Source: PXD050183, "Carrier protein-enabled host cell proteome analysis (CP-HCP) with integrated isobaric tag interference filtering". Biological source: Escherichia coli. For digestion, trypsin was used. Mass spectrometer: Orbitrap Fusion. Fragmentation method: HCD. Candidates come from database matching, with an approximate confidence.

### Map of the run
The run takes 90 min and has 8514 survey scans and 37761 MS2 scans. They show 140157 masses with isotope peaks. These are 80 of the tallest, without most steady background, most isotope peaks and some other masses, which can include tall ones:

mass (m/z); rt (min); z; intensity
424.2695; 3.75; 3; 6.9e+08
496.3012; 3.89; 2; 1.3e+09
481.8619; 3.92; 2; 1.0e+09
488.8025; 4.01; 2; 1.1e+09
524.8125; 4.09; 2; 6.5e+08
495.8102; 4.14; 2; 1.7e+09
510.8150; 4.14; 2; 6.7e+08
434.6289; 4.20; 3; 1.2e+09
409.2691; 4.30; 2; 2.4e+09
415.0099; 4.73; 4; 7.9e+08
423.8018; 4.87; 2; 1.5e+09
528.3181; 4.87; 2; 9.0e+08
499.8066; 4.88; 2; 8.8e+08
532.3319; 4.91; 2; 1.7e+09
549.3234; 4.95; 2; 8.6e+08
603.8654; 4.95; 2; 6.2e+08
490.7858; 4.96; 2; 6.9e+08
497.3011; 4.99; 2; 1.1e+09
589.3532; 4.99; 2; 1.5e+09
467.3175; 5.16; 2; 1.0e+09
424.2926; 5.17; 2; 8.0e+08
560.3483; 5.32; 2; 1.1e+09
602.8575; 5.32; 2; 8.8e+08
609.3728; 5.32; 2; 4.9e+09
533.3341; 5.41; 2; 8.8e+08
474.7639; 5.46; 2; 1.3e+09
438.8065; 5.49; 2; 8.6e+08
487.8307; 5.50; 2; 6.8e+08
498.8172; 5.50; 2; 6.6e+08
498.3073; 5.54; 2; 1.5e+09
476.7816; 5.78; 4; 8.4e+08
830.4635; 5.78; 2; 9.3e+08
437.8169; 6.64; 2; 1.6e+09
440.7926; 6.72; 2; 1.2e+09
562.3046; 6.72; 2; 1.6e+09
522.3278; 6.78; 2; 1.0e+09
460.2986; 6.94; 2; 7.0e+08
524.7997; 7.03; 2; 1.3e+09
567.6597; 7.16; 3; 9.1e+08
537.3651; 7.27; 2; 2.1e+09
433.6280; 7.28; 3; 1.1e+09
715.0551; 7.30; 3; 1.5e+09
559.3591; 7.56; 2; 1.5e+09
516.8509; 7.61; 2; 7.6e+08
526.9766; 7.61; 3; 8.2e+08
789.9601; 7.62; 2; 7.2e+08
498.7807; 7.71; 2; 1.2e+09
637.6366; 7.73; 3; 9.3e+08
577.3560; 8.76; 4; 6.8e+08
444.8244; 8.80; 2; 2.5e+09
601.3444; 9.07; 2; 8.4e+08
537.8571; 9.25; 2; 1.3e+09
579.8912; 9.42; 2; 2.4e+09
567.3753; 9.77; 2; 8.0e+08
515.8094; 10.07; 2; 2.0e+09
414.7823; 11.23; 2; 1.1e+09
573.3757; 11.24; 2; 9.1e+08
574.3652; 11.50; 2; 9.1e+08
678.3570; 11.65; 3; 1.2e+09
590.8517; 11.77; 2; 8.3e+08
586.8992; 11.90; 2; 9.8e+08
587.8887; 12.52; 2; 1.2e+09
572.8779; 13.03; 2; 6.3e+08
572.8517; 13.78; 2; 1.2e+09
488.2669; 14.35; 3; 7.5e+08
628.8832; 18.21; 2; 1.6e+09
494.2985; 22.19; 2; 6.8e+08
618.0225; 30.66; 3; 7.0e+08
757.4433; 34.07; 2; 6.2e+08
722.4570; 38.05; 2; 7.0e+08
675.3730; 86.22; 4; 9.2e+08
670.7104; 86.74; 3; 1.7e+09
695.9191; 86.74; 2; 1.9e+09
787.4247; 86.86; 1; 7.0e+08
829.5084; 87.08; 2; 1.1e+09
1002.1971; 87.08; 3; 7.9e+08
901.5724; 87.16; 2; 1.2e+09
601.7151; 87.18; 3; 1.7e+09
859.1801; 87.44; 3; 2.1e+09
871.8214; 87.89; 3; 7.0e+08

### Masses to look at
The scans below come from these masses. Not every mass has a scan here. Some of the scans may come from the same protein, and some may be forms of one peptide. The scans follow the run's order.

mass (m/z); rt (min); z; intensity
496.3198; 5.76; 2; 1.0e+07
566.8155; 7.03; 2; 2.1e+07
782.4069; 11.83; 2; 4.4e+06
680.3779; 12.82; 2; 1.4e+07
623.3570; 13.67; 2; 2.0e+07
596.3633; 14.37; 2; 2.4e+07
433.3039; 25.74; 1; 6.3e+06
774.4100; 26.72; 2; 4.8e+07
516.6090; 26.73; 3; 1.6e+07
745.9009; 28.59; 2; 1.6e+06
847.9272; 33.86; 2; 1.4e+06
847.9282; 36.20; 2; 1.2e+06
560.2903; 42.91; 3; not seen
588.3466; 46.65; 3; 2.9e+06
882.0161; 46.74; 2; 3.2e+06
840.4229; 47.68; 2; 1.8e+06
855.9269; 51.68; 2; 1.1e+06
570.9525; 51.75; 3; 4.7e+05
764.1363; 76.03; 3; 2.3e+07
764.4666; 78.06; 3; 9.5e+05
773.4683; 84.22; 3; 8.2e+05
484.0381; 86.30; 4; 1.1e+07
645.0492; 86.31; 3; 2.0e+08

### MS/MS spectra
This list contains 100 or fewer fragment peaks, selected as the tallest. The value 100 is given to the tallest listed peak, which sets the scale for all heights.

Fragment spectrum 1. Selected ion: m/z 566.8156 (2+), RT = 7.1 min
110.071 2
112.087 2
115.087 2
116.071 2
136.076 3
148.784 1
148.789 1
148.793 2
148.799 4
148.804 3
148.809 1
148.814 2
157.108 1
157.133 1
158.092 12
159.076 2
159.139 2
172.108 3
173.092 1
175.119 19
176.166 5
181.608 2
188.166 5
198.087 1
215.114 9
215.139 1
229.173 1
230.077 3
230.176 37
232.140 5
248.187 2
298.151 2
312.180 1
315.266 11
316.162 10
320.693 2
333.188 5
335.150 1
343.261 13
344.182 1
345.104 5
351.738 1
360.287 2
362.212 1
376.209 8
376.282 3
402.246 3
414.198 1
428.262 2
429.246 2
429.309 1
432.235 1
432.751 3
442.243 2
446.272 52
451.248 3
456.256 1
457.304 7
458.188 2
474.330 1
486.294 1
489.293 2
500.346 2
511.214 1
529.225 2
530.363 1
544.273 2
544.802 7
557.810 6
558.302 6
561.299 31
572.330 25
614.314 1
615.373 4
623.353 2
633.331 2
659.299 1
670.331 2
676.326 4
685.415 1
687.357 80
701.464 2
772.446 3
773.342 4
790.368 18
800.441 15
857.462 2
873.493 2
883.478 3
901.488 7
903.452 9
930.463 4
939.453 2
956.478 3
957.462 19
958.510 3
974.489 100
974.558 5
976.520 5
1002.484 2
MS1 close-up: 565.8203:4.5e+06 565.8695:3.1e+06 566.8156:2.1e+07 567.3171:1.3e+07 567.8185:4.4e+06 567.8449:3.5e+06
First choice: [TMT6plex]-INDDITGR
Probability: 99%
Source protein: Protein/nucleic acid deglycase 1 (hchA, P31658)
Interpreted peaks:
687.357 → b(4)
446.272 → y(4)
561.299 → y(5)
572.330 → b(3)
175.119 → y(1)
790.368 → y(7)
800.441 → b(5)
343.261 → b(1)
158.092 → y(1)-NH3
316.162 → y(3)-NH3
215.114 → y(2)-NH3
457.304 → b(2)
901.488 → b(6)
558.302 → precursor-NH3++
557.810 → precursor-H2O++
345.104 → internal-NDD
333.188 → y(3)
232.140 → y(2)
773.342 → y(7)-NH3
676.326 → y(6)
958.510 → b(7)
772.446 → a(5)
230.077 → internal-ND
883.478 → b(6)-H2O
112.087 → immonium R-NH3
429.246 → y(4)-NH3
544.273 → y(5)-NH3
458.188 → internal-NDDI
873.493 → a(6)
428.262 → y(4)-H2O
159.076 → internal-TG
670.331 → b(4)-NH3
215.139 → internal-IT
429.309 → a(2)
659.299 → y(6)-NH3
157.108 → y(1)-H2O

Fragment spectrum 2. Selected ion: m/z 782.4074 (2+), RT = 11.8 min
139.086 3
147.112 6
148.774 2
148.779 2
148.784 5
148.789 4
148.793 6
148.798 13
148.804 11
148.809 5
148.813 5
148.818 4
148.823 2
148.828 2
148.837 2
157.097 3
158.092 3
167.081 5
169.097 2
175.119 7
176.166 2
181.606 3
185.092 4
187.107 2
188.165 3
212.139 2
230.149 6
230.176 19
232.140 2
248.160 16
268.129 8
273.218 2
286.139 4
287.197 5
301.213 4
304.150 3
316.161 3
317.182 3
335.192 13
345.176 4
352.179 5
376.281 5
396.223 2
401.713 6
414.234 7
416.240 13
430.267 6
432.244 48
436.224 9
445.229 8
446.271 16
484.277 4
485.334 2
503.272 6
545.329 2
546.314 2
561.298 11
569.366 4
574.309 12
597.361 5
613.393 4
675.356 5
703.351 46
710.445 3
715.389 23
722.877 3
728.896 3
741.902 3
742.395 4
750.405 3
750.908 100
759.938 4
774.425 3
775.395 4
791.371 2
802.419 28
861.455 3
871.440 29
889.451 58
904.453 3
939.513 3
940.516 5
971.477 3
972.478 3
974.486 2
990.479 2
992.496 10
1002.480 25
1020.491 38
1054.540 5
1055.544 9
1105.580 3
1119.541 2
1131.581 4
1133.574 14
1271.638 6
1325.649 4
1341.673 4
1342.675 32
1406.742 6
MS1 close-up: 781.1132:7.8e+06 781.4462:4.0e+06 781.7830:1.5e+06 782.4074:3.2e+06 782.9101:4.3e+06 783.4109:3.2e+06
Compared with scan 1, this peptide measures about 431.18 Da heavier. Shared peaks include scan 1's y(1), y(2), y(4) and y(5).
First choice: [TMT6plex]-GM[Oxidation]NIINDDITGR
Probability: 50%
Source protein: Protein/nucleic acid deglycase 1 (hchA, P31658), if the peptide is right
Interpreted peaks:
446.271 → y(4)
561.298 → y(5)
175.119 → y(1)
1054.540 → b(8)-CH4SO
939.513 → b(7)-CH4SO
750.405 → precursor-CH4SO++
158.092 → y(1)-NH3
316.161 → y(3)-NH3
232.140 → y(2)

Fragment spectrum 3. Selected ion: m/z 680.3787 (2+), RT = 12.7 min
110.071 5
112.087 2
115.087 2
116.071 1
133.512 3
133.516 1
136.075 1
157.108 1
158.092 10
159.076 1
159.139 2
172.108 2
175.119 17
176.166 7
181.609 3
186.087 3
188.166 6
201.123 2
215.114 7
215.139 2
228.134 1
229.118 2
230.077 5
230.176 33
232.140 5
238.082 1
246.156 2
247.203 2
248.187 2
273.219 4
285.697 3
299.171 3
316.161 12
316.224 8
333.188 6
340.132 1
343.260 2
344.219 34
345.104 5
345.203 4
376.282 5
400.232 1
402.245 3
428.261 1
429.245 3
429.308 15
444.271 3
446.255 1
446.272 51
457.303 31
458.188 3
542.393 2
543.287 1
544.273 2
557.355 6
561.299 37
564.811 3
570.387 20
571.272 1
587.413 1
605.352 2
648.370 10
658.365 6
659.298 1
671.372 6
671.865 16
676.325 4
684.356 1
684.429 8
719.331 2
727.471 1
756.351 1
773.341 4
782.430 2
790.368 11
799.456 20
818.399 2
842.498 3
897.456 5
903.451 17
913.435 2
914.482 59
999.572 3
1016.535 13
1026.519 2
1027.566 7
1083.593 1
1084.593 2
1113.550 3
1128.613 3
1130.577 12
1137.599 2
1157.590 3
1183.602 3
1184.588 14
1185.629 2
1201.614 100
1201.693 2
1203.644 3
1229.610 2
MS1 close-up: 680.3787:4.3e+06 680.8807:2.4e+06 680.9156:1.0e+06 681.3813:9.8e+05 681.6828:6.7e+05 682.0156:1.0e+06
Compared with scan 1, the neutral mass is about 227.13 Da heavier. Recurring here: that scan's y(1), y(2), y(3), y(4), y(5), y(6) and y(7). Shifted by that mass: that scan's b(2) to 684.429 (b(4) here), b(3) to 799.456 (b(5) here), b(4) to 914.482 (b(6) here), b(5) to 1027.566 (b(7) here), b(6) to 1128.613 (b(8) here).
First choice: [TMT6plex]-NIINDDITGR
Probability: 99%
Source protein: Protein/nucleic acid deglycase 1 (hchA, P31658)
Interpreted peaks:
914.482 → b(6)
446.272 → y(4)
561.299 → y(5)
799.456 → b(5)
175.119 → y(1)
903.451 → y(8)
671.865 → precursor-NH3++
1016.535 → y(9)
316.161 → y(3)-NH3
790.368 → y(7)
158.092 → y(1)-NH3
684.429 → b(4)
1027.566 → b(7)
215.114 → y(2)-NH3
333.188 → y(3)
671.372 → precursor-H2O++
897.456 → b(6)-NH3
345.104 → internal-NDD
232.140 → y(2)
230.077 → internal-ND
773.341 → y(7)-NH3
676.325 → y(6)
1128.613 → b(8)
458.188 → internal-INDD
999.572 → a(7)
429.245 → y(4)-NH3
544.273 → y(5)-NH3
1185.629 → b(9)
215.139 → internal-IT
782.430 → b(5)-NH3
112.087 → immonium R-NH3
229.118 → internal-DI
201.123 → internal-DI-CO
428.261 → y(4)-H2O
159.076 → internal-TG
659.298 → y(6)-NH3
543.287 → y(5)-H2O
228.134 → internal-IN
157.108 → y(1)-H2O

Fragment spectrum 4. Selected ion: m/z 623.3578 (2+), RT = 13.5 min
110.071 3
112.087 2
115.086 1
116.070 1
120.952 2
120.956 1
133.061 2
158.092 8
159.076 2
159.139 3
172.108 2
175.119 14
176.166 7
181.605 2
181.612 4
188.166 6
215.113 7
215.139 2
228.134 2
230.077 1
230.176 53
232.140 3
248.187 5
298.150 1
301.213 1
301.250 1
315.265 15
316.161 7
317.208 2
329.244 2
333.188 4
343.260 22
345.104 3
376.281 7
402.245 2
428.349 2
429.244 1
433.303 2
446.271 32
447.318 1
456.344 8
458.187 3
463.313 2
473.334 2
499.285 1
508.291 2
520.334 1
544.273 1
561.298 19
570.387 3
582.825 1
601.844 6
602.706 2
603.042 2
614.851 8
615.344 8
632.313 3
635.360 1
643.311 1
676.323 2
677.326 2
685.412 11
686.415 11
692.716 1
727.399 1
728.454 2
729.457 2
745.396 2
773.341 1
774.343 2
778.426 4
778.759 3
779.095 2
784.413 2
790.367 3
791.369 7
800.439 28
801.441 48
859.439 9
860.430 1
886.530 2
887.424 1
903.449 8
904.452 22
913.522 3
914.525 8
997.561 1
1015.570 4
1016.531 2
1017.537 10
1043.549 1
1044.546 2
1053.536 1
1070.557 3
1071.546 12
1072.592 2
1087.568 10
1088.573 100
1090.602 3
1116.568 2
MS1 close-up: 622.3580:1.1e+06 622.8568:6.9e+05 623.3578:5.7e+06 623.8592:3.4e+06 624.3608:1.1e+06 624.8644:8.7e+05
Compared with scan 1, this peptide measures about 113.08 Da heavier. Shared peaks include that scan's b(1), y(1), y(2), y(3), y(4), y(5), y(6) and y(7). Shifted by that mass: scan 1's b(2) to 570.387 (b(3) here), b(3) to 685.412 (b(4) here), b(4) to 800.439 (b(5) here), b(5) to 913.522 (b(6) here).
First choice: [TMT6plex]-IINDDITGR
Probability: 99%
Source protein: Protein/nucleic acid deglycase 1 (hchA, P31658)
Interpreted peaks:
446.271 → y(4)
800.439 → b(5)
343.260 → b(1)
561.298 → y(5)
175.119 → y(1)
685.412 → b(4)
158.092 → y(1)-NH3
903.449 → y(8)
456.344 → b(2)
316.161 → y(3)-NH3
215.113 → y(2)-NH3
333.188 → y(3)
232.140 → y(2)
790.367 → y(7)
913.522 → b(6)
345.104 → internal-NDD
458.187 → internal-INDD
570.387 → b(3)
112.087 → immonium R-NH3
428.349 → a(2)
676.323 → y(6)
544.273 → y(5)-NH3
429.244 → y(4)-NH3
773.341 → y(7)-NH3

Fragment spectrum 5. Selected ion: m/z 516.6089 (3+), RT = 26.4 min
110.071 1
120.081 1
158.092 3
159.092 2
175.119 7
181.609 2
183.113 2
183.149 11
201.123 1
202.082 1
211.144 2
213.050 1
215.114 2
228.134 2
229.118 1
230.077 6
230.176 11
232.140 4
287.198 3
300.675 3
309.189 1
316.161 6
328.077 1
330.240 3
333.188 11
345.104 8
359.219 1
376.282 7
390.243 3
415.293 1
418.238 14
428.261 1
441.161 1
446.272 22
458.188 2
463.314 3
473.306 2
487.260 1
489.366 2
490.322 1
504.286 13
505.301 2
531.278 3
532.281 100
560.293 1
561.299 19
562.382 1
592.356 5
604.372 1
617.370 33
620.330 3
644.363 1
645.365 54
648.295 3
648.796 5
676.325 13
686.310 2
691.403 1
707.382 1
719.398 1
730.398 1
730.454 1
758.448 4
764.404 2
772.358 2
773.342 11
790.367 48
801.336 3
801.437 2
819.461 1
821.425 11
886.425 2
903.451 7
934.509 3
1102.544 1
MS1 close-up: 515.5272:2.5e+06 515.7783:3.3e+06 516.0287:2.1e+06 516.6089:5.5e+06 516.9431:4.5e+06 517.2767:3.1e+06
Relative to scan 3, this peptide measures about 188.06 Da heavier. Shared peaks include scan 3's y(1), y(2), y(3), y(4), y(5), y(6), y(7) and y(8). Moved by the same mass: that scan's b(6) to 1102.544 (b(8) here).
First choice: [TMT6plex]-GMNIINDDITGR
Probability: 99%
Source protein: Protein/nucleic acid deglycase 1 (hchA, P31658)
Interpreted peaks:
645.365 → b(4)
790.367 → y(7)
446.272 → y(4)
561.299 → y(5)
676.325 → y(6)
773.342 → y(7)-NH3
333.188 → y(3)
345.104 → internal-NDD
175.119 → y(1)
903.451 → y(8)
230.077 → internal-ND
316.161 → y(3)-NH3
758.448 → b(5)
232.140 → y(2)
158.092 → y(1)-NH3
886.425 → y(8)-NH3
215.114 → y(2)-NH3
772.358 → y(7)-H2O
458.188 → internal-INDD
228.134 → internal-NI
201.123 → internal-DI-CO
229.118 → internal-DI
1102.544 → b(8)
428.261 → y(4)-H2O
202.082 → internal-ND-CO

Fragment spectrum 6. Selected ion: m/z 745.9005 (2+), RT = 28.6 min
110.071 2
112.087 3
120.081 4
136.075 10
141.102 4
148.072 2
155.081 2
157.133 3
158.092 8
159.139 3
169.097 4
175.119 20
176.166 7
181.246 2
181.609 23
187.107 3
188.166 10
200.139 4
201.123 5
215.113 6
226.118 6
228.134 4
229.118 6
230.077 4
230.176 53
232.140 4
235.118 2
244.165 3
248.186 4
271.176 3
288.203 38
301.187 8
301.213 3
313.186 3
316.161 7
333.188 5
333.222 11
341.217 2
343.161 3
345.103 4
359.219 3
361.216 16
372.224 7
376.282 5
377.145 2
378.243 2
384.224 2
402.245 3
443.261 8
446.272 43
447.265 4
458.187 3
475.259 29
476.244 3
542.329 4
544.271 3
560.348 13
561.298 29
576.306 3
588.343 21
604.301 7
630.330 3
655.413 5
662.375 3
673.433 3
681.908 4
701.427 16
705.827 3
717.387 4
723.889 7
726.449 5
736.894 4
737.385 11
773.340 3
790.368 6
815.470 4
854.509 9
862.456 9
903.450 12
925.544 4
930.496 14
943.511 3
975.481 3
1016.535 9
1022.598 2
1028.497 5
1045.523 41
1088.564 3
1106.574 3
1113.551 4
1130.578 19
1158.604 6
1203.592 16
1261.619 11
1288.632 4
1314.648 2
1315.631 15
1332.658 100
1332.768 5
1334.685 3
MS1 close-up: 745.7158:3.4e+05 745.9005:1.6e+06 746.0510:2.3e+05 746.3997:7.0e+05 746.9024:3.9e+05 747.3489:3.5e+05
Against scan 5, this peptide measures about 57.02 Da lighter. The peaks in common include that scan's y(1), y(2), y(3), y(4), y(5), y(7) and y(8). Shifted by that mass: that scan's b(4) to 588.343 (b(3) here), b(5) to 701.427 (b(4) here), b(8) to 1045.523 (b(7) here).
First choice: [TMT6plex]-MNIINDDITGR
Probability: 99%
Source protein: Protein/nucleic acid deglycase 1 (hchA, P31658)
Interpreted peaks:
446.272 → y(4)
1045.523 → b(7)
561.298 → y(5)
475.259 → b(2)
588.343 → b(3)
175.119 → y(1)
1130.578 → y(10)
701.427 → b(4)
930.496 → b(6)
560.348 → a(3)
903.450 → y(8)
737.385 → precursor-NH3++
1016.535 → y(9)
158.092 → y(1)-NH3
316.161 → y(3)-NH3
790.368 → y(7)
215.113 → y(2)-NH3
229.118 → internal-DI
1158.604 → b(8)
201.123 → internal-DI-CO
333.188 → y(3)
1028.497 → b(7)-NH3
1113.551 → y(10)-NH3
736.894 → precursor-H2O++
232.140 → y(2)
815.470 → b(5)
230.077 → internal-ND
345.103 → internal-NDD
200.139 → internal-NI-CO
228.134 → internal-NI
544.271 → y(5)-NH3
458.187 → internal-INDD
773.340 → y(7)-NH3
112.087 → immonium R-NH3
343.161 → internal-IND
341.217 → internal-NII

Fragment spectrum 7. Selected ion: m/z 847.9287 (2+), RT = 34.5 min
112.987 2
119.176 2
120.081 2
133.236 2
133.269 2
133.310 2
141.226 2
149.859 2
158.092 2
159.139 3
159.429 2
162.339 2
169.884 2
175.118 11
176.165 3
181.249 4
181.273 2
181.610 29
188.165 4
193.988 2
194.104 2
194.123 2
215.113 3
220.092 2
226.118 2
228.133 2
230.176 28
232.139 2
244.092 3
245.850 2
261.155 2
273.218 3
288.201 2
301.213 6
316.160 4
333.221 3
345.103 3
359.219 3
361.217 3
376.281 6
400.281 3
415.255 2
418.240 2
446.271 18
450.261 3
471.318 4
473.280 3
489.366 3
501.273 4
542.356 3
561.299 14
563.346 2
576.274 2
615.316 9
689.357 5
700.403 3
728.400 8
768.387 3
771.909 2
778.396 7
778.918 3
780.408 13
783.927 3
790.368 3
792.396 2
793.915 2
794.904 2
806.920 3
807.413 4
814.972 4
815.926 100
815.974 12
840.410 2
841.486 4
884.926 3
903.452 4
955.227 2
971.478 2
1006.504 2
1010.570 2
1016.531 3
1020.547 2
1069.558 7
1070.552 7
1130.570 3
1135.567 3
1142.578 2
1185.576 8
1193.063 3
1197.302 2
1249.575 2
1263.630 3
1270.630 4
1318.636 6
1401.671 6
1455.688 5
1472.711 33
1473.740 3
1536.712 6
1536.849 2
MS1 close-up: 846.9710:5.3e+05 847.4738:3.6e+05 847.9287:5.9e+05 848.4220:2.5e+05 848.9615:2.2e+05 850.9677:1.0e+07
Compared with scan 5, this peptide measures about 147.04 Da heavier. The peaks in common include that scan's y(1), y(2), y(4), y(5), y(7) and y(8). Shifted by that mass: that scan's b(4) to 792.396 (b(5) here), b(8) to 1249.575 (b(9) here).
First choice: [TMT6plex]-M[Oxidation]GMNIINDDITGR
Probability: 65%
Could also be: [TMT6plex]-MGM[Oxidation]NIINDDITGR [25%]
Source protein: Protein/nucleic acid deglycase 1 (hchA, P31658)
Interpreted peaks for the first candidate:
815.926 → precursor-CH4SO++
446.271 → y(4)
561.299 → y(5)
175.118 → y(1)
1185.576 → b(9)-CH4SO
1070.552 → b(8)-CH4SO
1318.636 → y(12)
903.452 → y(8)
316.160 → y(3)-NH3
790.368 → y(7)
1016.531 → y(9)
215.113 → y(2)-NH3
1130.570 → y(10)
1249.575 → b(9)
158.092 → y(1)-NH3
792.396 → b(5)
232.139 → y(2)

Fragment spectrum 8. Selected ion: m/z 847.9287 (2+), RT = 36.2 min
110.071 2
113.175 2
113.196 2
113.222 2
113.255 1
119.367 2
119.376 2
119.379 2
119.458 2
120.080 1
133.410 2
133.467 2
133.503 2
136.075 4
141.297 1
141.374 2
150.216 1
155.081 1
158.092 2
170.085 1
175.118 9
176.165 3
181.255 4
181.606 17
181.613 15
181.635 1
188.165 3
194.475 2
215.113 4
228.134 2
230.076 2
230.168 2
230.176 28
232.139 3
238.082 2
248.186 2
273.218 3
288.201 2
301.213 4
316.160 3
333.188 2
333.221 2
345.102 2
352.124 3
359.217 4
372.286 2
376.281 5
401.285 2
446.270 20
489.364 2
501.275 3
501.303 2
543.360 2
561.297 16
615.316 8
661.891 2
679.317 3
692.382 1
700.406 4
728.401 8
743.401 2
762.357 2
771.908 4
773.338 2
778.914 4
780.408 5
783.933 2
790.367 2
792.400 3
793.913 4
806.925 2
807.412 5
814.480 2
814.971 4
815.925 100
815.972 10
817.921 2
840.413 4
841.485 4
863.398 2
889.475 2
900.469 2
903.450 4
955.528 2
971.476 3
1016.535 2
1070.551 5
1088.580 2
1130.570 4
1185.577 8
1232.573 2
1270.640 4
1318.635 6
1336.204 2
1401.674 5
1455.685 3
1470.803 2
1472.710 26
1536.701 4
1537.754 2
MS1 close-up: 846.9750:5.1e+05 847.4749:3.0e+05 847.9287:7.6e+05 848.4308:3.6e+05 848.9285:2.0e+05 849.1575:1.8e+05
Relative to scan 5, the neutral mass is about 147.04 Da heavier. Recurring here: scan 5's y(1), y(2), y(3), y(4), y(5), y(7) and y(8).
First choice: [TMT6plex]-M[Oxidation]GMNIINDDITGR
Probability: 95%
Source protein: Protein/nucleic acid deglycase 1 (hchA, P31658)
Interpreted peaks:
815.925 → precursor-CH4SO++
446.270 → y(4)
561.297 → y(5)
175.118 → y(1)
1185.577 → b(9)-CH4SO
1318.635 → y(12)
1070.551 → b(8)-CH4SO
1130.570 → y(10)
903.450 → y(8)
215.113 → y(2)-NH3
316.160 → y(3)-NH3
232.139 → y(2)
790.367 → y(7)
158.092 → y(1)-NH3
1016.535 → y(9)
230.168 → intact tag
333.188 → y(3)
773.338 → y(7)-NH3

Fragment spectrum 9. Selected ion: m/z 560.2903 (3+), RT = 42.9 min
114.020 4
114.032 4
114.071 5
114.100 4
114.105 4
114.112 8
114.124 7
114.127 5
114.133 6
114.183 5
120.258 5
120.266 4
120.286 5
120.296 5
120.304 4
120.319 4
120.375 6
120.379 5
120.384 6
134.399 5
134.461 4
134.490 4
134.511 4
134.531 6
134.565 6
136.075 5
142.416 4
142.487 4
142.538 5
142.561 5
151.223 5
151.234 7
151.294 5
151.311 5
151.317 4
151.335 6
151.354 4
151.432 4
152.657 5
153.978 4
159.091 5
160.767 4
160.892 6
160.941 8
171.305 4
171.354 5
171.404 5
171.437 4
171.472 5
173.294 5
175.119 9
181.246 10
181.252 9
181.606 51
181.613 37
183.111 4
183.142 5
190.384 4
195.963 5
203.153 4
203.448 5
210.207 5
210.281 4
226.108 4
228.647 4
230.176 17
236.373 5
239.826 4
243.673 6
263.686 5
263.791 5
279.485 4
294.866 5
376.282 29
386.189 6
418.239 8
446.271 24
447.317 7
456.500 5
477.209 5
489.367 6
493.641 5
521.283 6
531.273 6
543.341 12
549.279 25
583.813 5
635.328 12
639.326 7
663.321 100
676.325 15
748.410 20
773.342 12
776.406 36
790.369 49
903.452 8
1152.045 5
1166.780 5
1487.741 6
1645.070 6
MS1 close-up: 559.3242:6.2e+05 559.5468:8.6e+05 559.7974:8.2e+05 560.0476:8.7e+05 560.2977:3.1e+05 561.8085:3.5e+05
Compared with scan 8, this peptide measures about 15.99 Da lighter. Shared peaks include that scan's y(1), y(4), y(7) and y(8).
First choice: [TMT6plex]-MGMNIINDDITGR
Probability: 99%
Source protein: Protein/nucleic acid deglycase 1 (hchA, P31658)
Interpreted peaks:
663.321 → b(4)
790.369 → y(7)
776.406 → b(5)
549.279 → b(3)
446.271 → y(4)
748.410 → a(5)
676.325 → y(6)
773.342 → y(7)-NH3
175.119 → y(1)
903.452 → y(8)
418.239 → b(2)
521.283 → a(3)

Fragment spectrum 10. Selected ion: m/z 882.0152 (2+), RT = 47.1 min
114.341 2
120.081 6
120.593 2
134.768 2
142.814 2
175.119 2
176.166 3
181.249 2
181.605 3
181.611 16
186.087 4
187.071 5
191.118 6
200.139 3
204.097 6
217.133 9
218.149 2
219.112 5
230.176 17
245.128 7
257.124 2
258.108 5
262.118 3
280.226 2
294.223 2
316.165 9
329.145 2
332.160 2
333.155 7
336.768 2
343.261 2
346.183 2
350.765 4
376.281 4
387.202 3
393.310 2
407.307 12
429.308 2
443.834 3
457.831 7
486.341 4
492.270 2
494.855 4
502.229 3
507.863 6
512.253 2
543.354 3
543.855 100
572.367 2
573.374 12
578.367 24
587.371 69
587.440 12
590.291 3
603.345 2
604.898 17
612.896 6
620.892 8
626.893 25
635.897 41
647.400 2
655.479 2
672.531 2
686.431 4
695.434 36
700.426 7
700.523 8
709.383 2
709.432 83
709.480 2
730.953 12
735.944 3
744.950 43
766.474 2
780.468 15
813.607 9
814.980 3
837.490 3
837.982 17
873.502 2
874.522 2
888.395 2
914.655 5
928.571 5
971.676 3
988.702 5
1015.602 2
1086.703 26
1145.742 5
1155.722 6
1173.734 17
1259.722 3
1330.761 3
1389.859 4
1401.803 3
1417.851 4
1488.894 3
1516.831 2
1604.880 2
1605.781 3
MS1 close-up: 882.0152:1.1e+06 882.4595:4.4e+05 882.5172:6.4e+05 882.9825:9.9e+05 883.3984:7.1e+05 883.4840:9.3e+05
First choice: [TMT6plex]-K[TMT6plex]LLTGDSPFAANA
Probability: 99%
Source protein: Protein/nucleic acid deglycase 1 (hchA, P31658)
Interpreted peaks:
543.855 → b(6)++
709.432 → b(9)++
587.371 → b(7)++
744.950 → b(10)++
635.897 → b(8)++
1086.703 → b(6)
626.893 → b(8)-H2O++
578.367 → b(7)-H2O++
1173.734 → b(7)
780.468 → b(11)++
587.440 → b(1)
813.607 → b(3)
217.133 → internal-PF-CO
700.523 → b(2)
245.128 → internal-PF
700.426 → b(9)-H2O++
204.097 → y(2)
191.118 → internal-FA-CO
1155.722 → b(7)-H2O
120.081 → immonium F
1145.742 → a(7)
219.112 → internal-FA
914.655 → b(4)
258.108 → y(3)-NH3
187.071 → y(2)-NH3
1389.859 → a(9)
186.087 → y(2)-H2O
1417.851 → b(9)
590.291 → y(6)
1488.894 → b(10)
735.944 → b(10)-H2O++
837.490 → b(12)++
971.676 → b(5)
672.531 → a(2)
873.502 → precursor-NH3++
329.145 → y(4)-NH3

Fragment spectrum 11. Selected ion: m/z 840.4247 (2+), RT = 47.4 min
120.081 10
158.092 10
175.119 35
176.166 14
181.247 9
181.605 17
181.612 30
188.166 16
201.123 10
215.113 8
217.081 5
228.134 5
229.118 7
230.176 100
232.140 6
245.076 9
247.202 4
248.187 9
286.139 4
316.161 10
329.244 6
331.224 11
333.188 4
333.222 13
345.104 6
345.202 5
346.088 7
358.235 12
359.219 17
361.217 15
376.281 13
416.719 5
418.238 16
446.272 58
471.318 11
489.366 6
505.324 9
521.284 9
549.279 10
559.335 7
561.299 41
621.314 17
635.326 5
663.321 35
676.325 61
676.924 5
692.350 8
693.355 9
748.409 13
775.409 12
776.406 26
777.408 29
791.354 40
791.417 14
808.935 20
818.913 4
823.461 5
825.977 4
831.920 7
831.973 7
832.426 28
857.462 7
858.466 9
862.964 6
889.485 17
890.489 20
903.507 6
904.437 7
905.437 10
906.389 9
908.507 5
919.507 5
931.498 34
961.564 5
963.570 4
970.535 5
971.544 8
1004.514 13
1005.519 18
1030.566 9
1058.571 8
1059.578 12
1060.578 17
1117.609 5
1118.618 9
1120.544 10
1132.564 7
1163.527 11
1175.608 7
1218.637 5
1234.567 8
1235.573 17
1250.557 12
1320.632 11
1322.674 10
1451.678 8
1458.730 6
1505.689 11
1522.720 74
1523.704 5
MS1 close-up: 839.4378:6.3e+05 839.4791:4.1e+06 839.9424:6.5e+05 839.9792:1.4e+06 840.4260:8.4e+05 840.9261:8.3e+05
Relative to scan 9, the neutral mass is about 0.99 Da heavier. Recurring here: scan 9's b(2), b(3), b(4), b(5), y(1), y(4) and y(6). Shifted by that mass: scan 9's y(7) to 791.354, y(8) to 904.437.
First choice: [TMT6plex]-MGMNIIN[Deamidated]DDITGR
Probability: 99%
Source protein: Protein/nucleic acid deglycase 1 (hchA, P31658)
Interpreted peaks:
676.325 → y(6)
446.272 → y(4)
561.299 → y(5)
791.354 → y(7)
175.119 → y(1)
663.321 → b(4)
776.406 → b(5)
889.485 → b(6)
418.238 → b(2)
361.217 → b(1)
333.222 → a(1)
748.409 → a(5)
1004.514 → b(7)
158.092 → y(1)-NH3
316.161 → y(3)-NH3
549.279 → b(3)
521.284 → a(3)
1234.567 → b(9)
215.113 → y(2)-NH3
346.088 → internal-N[Deamidated]DD
831.920 → precursor-NH3++
904.437 → y(8)
232.140 → y(2)
635.326 → a(4)
333.188 → y(3)

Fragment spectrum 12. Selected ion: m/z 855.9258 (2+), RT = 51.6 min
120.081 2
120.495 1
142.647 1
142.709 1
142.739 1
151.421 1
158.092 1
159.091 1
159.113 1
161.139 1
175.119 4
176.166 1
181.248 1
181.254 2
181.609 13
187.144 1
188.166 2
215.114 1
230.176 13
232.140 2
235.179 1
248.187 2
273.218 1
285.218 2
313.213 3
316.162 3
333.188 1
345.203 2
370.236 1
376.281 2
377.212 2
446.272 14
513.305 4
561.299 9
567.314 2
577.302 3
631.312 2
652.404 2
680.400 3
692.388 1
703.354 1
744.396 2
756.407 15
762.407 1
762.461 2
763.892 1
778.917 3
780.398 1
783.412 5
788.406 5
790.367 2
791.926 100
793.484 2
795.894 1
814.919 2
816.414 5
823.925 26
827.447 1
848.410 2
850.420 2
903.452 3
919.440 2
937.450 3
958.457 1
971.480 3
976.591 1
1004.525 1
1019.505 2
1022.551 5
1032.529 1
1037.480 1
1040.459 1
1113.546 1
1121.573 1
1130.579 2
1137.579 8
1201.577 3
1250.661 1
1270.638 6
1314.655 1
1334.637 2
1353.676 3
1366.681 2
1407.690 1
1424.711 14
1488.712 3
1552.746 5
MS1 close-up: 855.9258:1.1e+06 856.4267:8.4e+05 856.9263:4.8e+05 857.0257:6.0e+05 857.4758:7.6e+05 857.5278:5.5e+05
Compared with scan 8, the neutral mass is about 15.99 Da heavier. The peaks in common include that scan's y(1), y(2), y(3), y(4), y(5), y(7), y(8) and y(10). Shifted by that mass: that scan's y(12) to 1334.637.
First choice: [TMT6plex]-M[Oxidation]GM[Oxidation]NIINDDITGR
Probability: 90%
Source protein: Protein/nucleic acid deglycase 1 (hchA, P31658)
Interpreted peaks:
823.925 → precursor-CH4SO++
446.272 → y(4)
561.299 → y(5)
1270.638 → y(12)-CH4SO
175.119 → y(1)
903.452 → y(8)
316.162 → y(3)-NH3
1201.577 → b(9)-CH4SO
790.367 → y(7)
744.396 → b(5)-CH4SO
1130.579 → y(10)
1334.637 → y(12)
232.140 → y(2)
215.114 → y(2)-NH3
1314.655 → b(10)-CH4SO
158.092 → y(1)-NH3
333.188 → y(3)
1113.546 → y(10)-NH3

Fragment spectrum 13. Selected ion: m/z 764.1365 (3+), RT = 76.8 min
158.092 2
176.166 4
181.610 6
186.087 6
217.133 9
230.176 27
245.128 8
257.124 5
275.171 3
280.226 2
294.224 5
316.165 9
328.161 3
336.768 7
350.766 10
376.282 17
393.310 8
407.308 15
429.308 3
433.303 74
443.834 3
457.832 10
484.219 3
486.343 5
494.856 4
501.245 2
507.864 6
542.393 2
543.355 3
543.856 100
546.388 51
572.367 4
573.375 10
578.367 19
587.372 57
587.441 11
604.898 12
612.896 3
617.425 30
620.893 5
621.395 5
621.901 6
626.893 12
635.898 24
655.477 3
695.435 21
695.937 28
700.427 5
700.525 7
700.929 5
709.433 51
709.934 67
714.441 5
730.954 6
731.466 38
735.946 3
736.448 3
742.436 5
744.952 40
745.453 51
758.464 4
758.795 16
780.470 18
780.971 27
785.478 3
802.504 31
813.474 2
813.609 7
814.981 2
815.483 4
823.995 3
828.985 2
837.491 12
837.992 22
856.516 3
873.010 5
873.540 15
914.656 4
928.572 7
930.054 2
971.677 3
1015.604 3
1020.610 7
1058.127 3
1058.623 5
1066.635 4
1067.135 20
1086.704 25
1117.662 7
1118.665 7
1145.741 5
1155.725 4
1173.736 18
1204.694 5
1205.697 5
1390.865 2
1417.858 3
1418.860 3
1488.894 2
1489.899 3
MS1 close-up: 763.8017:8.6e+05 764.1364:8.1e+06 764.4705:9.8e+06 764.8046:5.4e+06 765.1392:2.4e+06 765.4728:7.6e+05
Against scan 10, this peptide measures about 527.37 Da heavier. Recurring here: scan 10's b(7)++, b(8)++, b(9), b(9)++, b(10), b(10)++, b(11)++ and b(12)++. Moved by the same mass: that scan's y(2) to 731.466 (y(5) here), y(6) to 1117.662 (y(9) here).
First choice: [TMT6plex]-K[TMT6plex]LLTGDSPFAANALGK[TMT6plex]
Probability: 99%
Source protein: Protein/nucleic acid deglycase 1 (hchA, P31658)
Interpreted peaks:
543.856 → b(6)++
433.303 → y(2)
709.934 → b(9)++ 13C
587.372 → b(7)++
745.453 → b(10)++ 13C
546.388 → y(3)
709.433 → b(9)++
744.952 → b(10)++
731.466 → y(5)
802.504 → y(6)
617.425 → y(4)
780.971 → b(11)++ 13C
1086.704 → b(6)
635.898 → b(8)++
837.992 → b(12)++ 13C
578.367 → b(7)-H2O++
1173.736 → b(7)
780.470 → b(11)++
376.282 → y(1)
407.308 → b(3)++
873.540 → y(7)
626.893 → b(8)-H2O++
837.491 → b(12)++
587.441 → b(1)
350.766 → b(2)++
457.832 → b(4)++
700.525 → b(2)
1020.610 → y(8)
813.609 → b(3)
1118.665 → y(9) 13C
1117.662 → y(9)
186.087 → internal-AN
873.010 → b(13)++
1205.697 → y(10) 13C
700.929 → b(9)-NH3++
294.224 → b(1)++
1204.694 → y(10)
1145.741 → a(7)
714.441 → y(5)-NH3
486.343 → b(5)++
700.427 → b(9)-H2O++
914.656 → b(4)
758.464 → precursor-NH3+++
1155.725 → b(7)-H2O
856.516 → y(7)-NH3
736.448 → b(10)-NH3++
785.478 → y(6)-NH3
1418.860 → b(9) 13C
1417.858 → b(9)
735.946 → b(10)-H2O++
1489.899 → b(10) 13C
971.677 → b(5)
1488.894 → b(10)
828.985 → b(12)-NH3++
158.092 → internal-AN-CO

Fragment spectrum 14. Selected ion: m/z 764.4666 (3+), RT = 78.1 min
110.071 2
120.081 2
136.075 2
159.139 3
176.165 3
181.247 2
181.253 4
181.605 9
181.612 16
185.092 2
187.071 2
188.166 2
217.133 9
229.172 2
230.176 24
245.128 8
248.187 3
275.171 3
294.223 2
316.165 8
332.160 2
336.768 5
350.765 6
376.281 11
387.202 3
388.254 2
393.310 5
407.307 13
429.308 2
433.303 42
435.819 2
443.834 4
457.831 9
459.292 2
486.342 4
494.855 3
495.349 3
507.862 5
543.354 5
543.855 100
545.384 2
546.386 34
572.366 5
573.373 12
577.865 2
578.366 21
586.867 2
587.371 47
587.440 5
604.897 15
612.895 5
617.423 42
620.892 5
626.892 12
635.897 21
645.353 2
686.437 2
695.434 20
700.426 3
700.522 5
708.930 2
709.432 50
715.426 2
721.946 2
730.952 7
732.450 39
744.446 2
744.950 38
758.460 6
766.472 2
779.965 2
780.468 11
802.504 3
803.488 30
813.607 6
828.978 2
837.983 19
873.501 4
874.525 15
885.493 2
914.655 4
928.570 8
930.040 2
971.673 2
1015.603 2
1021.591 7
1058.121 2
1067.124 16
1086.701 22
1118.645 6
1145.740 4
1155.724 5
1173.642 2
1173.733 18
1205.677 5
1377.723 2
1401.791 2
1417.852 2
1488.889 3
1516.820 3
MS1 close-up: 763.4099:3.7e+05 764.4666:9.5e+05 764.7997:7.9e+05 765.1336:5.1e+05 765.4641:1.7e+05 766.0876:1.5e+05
Relative to scan 13, the neutral mass is about 0.99 Da heavier. Recurring here: that scan's b(9)++, b(10), b(10)++, b(11)++, y(1), y(2), y(3) and y(4). Shifted by that mass, divided by the ion's charge: that scan's b(12)++ to 837.983, b(13)++ to 873.501, y(5) to 732.450, y(6) to 803.488, y(7) to 874.525.
First choice: [TMT6plex]-K[TMT6plex]LLTGDSPFAAN[Deamidated]ALGK[TMT6plex]
Probability: 99%
Source protein: Protein/nucleic acid deglycase 1 (hchA, P31658)
Interpreted peaks:
543.855 → b(6)++
709.432 → b(9)++
587.371 → b(7)++
433.303 → y(2)
617.423 → y(4)
732.450 → y(5)
744.950 → b(10)++
546.386 → y(3)
803.488 → y(6)
1086.701 → b(6)
578.366 → b(7)-H2O++
635.897 → b(8)++
837.983 → b(12)++
1173.733 → b(7)
874.525 → y(7)
407.307 → b(3)++
626.892 → b(8)-H2O++
376.281 → y(1)
780.468 → b(11)++
457.831 → b(4)++
1021.591 → y(8)
350.765 → b(2)++
813.607 → b(3)
1118.645 → y(9)
758.460 → precursor-H2O+++
700.522 → b(2)
587.440 → b(1)
1205.677 → y(10)
1155.724 → b(7)-H2O
486.342 → b(5)++
873.501 → b(13)++
1145.740 → a(7)
914.655 → b(4)
700.426 → b(9)-H2O++
1488.889 → b(10)
120.081 → immonium F
294.223 → b(1)++
1377.723 → y(12)
828.978 → b(12)-H2O++
971.673 → b(5)
715.426 → y(5)-NH3
1417.852 → b(9)
930.040 → b(14)++
185.092 → internal-SP

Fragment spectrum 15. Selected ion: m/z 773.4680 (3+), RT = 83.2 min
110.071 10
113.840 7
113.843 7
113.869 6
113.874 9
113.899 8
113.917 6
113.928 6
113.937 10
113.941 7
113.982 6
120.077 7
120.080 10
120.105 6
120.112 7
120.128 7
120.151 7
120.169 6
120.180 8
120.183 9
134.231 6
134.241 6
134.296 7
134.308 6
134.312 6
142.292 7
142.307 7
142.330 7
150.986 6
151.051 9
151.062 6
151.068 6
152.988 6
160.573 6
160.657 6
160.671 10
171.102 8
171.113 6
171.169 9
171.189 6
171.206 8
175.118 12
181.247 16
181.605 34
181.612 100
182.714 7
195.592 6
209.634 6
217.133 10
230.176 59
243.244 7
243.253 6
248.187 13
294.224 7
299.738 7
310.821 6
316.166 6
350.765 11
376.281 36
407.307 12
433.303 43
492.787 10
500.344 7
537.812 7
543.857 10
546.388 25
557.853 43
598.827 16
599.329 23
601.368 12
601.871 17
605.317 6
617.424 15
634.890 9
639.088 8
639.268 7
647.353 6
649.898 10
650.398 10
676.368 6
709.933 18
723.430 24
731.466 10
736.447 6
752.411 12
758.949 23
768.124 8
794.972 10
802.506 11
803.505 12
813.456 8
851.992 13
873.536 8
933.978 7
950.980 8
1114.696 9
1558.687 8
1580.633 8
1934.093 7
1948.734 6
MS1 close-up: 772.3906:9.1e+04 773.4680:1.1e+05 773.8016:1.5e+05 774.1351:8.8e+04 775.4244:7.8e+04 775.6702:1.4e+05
Relative to scan 13, this peptide measures about 27.99 Da heavier. The peaks in common include scan 13's b(3)++, y(1), y(2), y(3), y(4), y(5), y(6) and y(7). Moved by the same mass, divided by the ion's charge: that scan's b(5)++ to 500.344, b(6) to 1114.696, b(6)++ to 557.853, b(7)++ to 601.368, b(8)++ to 649.898.
First choice: [TMT6plex]-K[TMT6plex]LLT[Formyl]GDSPFAANALGK[TMT6plex]
Probability: 85%
Source protein: Protein/nucleic acid deglycase 1 (hchA, P31658)
Interpreted peaks:
433.303 → y(2)
557.853 → b(6)++
376.281 → y(1)
546.388 → y(3)
723.430 → b(9)++
758.949 → b(10)++
601.871 → b(7)++ 13C
617.424 → y(4)
601.368 → b(7)++
407.307 → b(3)++
350.765 → b(2)++
802.506 → y(6)
731.466 → y(5)
120.080 → immonium F
650.398 → b(8)++ 13C
649.898 → b(8)++
1114.696 → b(6)
873.536 → y(7)
500.344 → b(5)++
294.224 → b(1)++
316.166 → internal-PFA

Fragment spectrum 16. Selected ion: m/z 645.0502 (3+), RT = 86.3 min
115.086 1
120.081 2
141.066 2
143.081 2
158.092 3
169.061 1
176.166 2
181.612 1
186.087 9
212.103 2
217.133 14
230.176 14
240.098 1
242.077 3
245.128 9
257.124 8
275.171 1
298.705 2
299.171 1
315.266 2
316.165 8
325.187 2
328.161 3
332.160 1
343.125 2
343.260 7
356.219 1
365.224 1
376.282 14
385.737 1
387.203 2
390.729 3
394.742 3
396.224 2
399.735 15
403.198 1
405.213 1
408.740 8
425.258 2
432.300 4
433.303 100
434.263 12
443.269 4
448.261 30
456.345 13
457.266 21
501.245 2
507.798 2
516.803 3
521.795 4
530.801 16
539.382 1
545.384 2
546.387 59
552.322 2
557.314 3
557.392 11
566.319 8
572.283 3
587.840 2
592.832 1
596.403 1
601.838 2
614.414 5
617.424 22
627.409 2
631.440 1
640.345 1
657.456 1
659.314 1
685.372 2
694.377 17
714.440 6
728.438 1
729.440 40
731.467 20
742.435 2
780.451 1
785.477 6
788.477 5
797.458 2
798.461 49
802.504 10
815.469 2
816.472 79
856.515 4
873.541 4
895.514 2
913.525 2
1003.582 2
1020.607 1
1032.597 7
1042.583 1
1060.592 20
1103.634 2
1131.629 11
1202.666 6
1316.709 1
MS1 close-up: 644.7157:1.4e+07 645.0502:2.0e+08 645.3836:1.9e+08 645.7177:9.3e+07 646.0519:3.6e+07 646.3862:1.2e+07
Against scan 13, this peptide measures about 357.26 Da lighter. The peaks in common include scan 13's y(1), y(2), y(3), y(4), y(5), y(6), y(7) and y(8). Moved by the same mass: scan 13's b(2) to 343.260 (b(1) here), b(3) to 456.345 (b(2) here), b(4) to 557.392 (b(3) here), b(5) to 614.414 (b(4) here), b(6) to 729.440 (b(5) here).
First choice: [TMT6plex]-LLTGDSPFAANALGK[TMT6plex]
Probability: 99%
Source protein: Protein/nucleic acid deglycase 1 (hchA, P31658)
Interpreted peaks:
433.303 → y(2)
816.472 → b(6)
546.387 → y(3)
798.461 → b(6)-H2O
729.440 → b(5)
617.424 → y(4)
1060.592 → b(8)
731.467 → y(5)
217.133 → internal-PF-CO
376.282 → y(1)
456.345 → b(2)
1131.629 → b(9)
557.392 → b(3)
802.504 → y(6)
186.087 → internal-AN
245.128 → internal-PF
257.124 → internal-AAN
316.165 → internal-PFA
343.260 → b(1)
1032.597 → a(8)
785.477 → y(6)-NH3
1202.666 → b(10)
714.440 → y(5)-NH3
614.414 → b(4)
788.477 → a(6)
856.515 → y(7)-NH3
873.541 → y(7)
328.161 → internal-AANA
158.092 → internal-AN-CO
572.283 → internal-PFAANA
1103.634 → a(9)
315.266 → a(1)
501.245 → internal-PFAAN
913.525 → b(7)
895.514 → b(7)-H2O
387.203 → internal-PFAA
143.081 → internal-AA
120.081 → immonium F
1003.582 → y(8)-NH3
299.171 → internal-NAL
403.198 → internal-SPFA
332.160 → internal-SPF
1020.607 → y(8)
539.382 → b(3)-H2O
115.086 → internal-AA-CO
1042.583 → b(8)-H2O
1316.709 → b(11)
596.403 → b(4)-H2O

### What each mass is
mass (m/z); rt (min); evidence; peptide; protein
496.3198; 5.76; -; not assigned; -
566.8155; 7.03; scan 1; [TMT6plex]-INDDITGR; hchA
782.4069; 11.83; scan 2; [TMT6plex]-GM[Oxidation]NIINDDITGR (uncertain); hchA, if the peptide is right
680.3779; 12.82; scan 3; [TMT6plex]-NIINDDITGR; hchA
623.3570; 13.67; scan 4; [TMT6plex]-IINDDITGR; hchA
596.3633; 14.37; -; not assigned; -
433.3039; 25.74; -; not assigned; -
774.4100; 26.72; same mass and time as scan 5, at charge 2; [TMT6plex]-GMNIINDDITGR; hchA
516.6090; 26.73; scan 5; [TMT6plex]-GMNIINDDITGR; hchA
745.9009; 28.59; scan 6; [TMT6plex]-MNIINDDITGR; hchA
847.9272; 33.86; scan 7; [TMT6plex]-M[Oxidation]GMNIINDDITGR (site uncertain); hchA
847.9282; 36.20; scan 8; [TMT6plex]-M[Oxidation]GMNIINDDITGR; hchA
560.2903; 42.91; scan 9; [TMT6plex]-MGMNIINDDITGR; hchA
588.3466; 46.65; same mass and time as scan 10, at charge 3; [TMT6plex]-K[TMT6plex]LLTGDSPFAANA; hchA
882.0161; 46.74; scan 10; [TMT6plex]-K[TMT6plex]LLTGDSPFAANA; hchA
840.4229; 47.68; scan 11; [TMT6plex]-MGMNIIN[Deamidated]DDITGR; hchA
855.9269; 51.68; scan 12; [TMT6plex]-M[Oxidation]GM[Oxidation]NIINDDITGR; hchA
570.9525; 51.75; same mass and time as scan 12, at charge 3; [TMT6plex]-M[Oxidation]GM[Oxidation]NIINDDITGR; hchA
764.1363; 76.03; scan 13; [TMT6plex]-K[TMT6plex]LLTGDSPFAANALGK[TMT6plex]; hchA
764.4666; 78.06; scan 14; [TMT6plex]-K[TMT6plex]LLTGDSPFAAN[Deamidated]ALGK[TMT6plex]; hchA
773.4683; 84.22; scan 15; [TMT6plex]-K[TMT6plex]LLT[Formyl]GDSPFAANALGK[TMT6plex]; hchA
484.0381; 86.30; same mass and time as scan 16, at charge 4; [TMT6plex]-LLTGDSPFAANALGK[TMT6plex]; hchA
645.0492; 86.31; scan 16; [TMT6plex]-LLTGDSPFAANALGK[TMT6plex]; hchA

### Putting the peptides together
- Scans 1, 3, 4, 5, 6, 7, 8, 9, 10, 11, 12, 13, 14, 15 and 16: 9 peptides of Protein/nucleic acid deglycase 1 (hchA, P31658). These scans cover residues 238-250 and 256-271 of its 283 residues. Scan 2 may belong here too.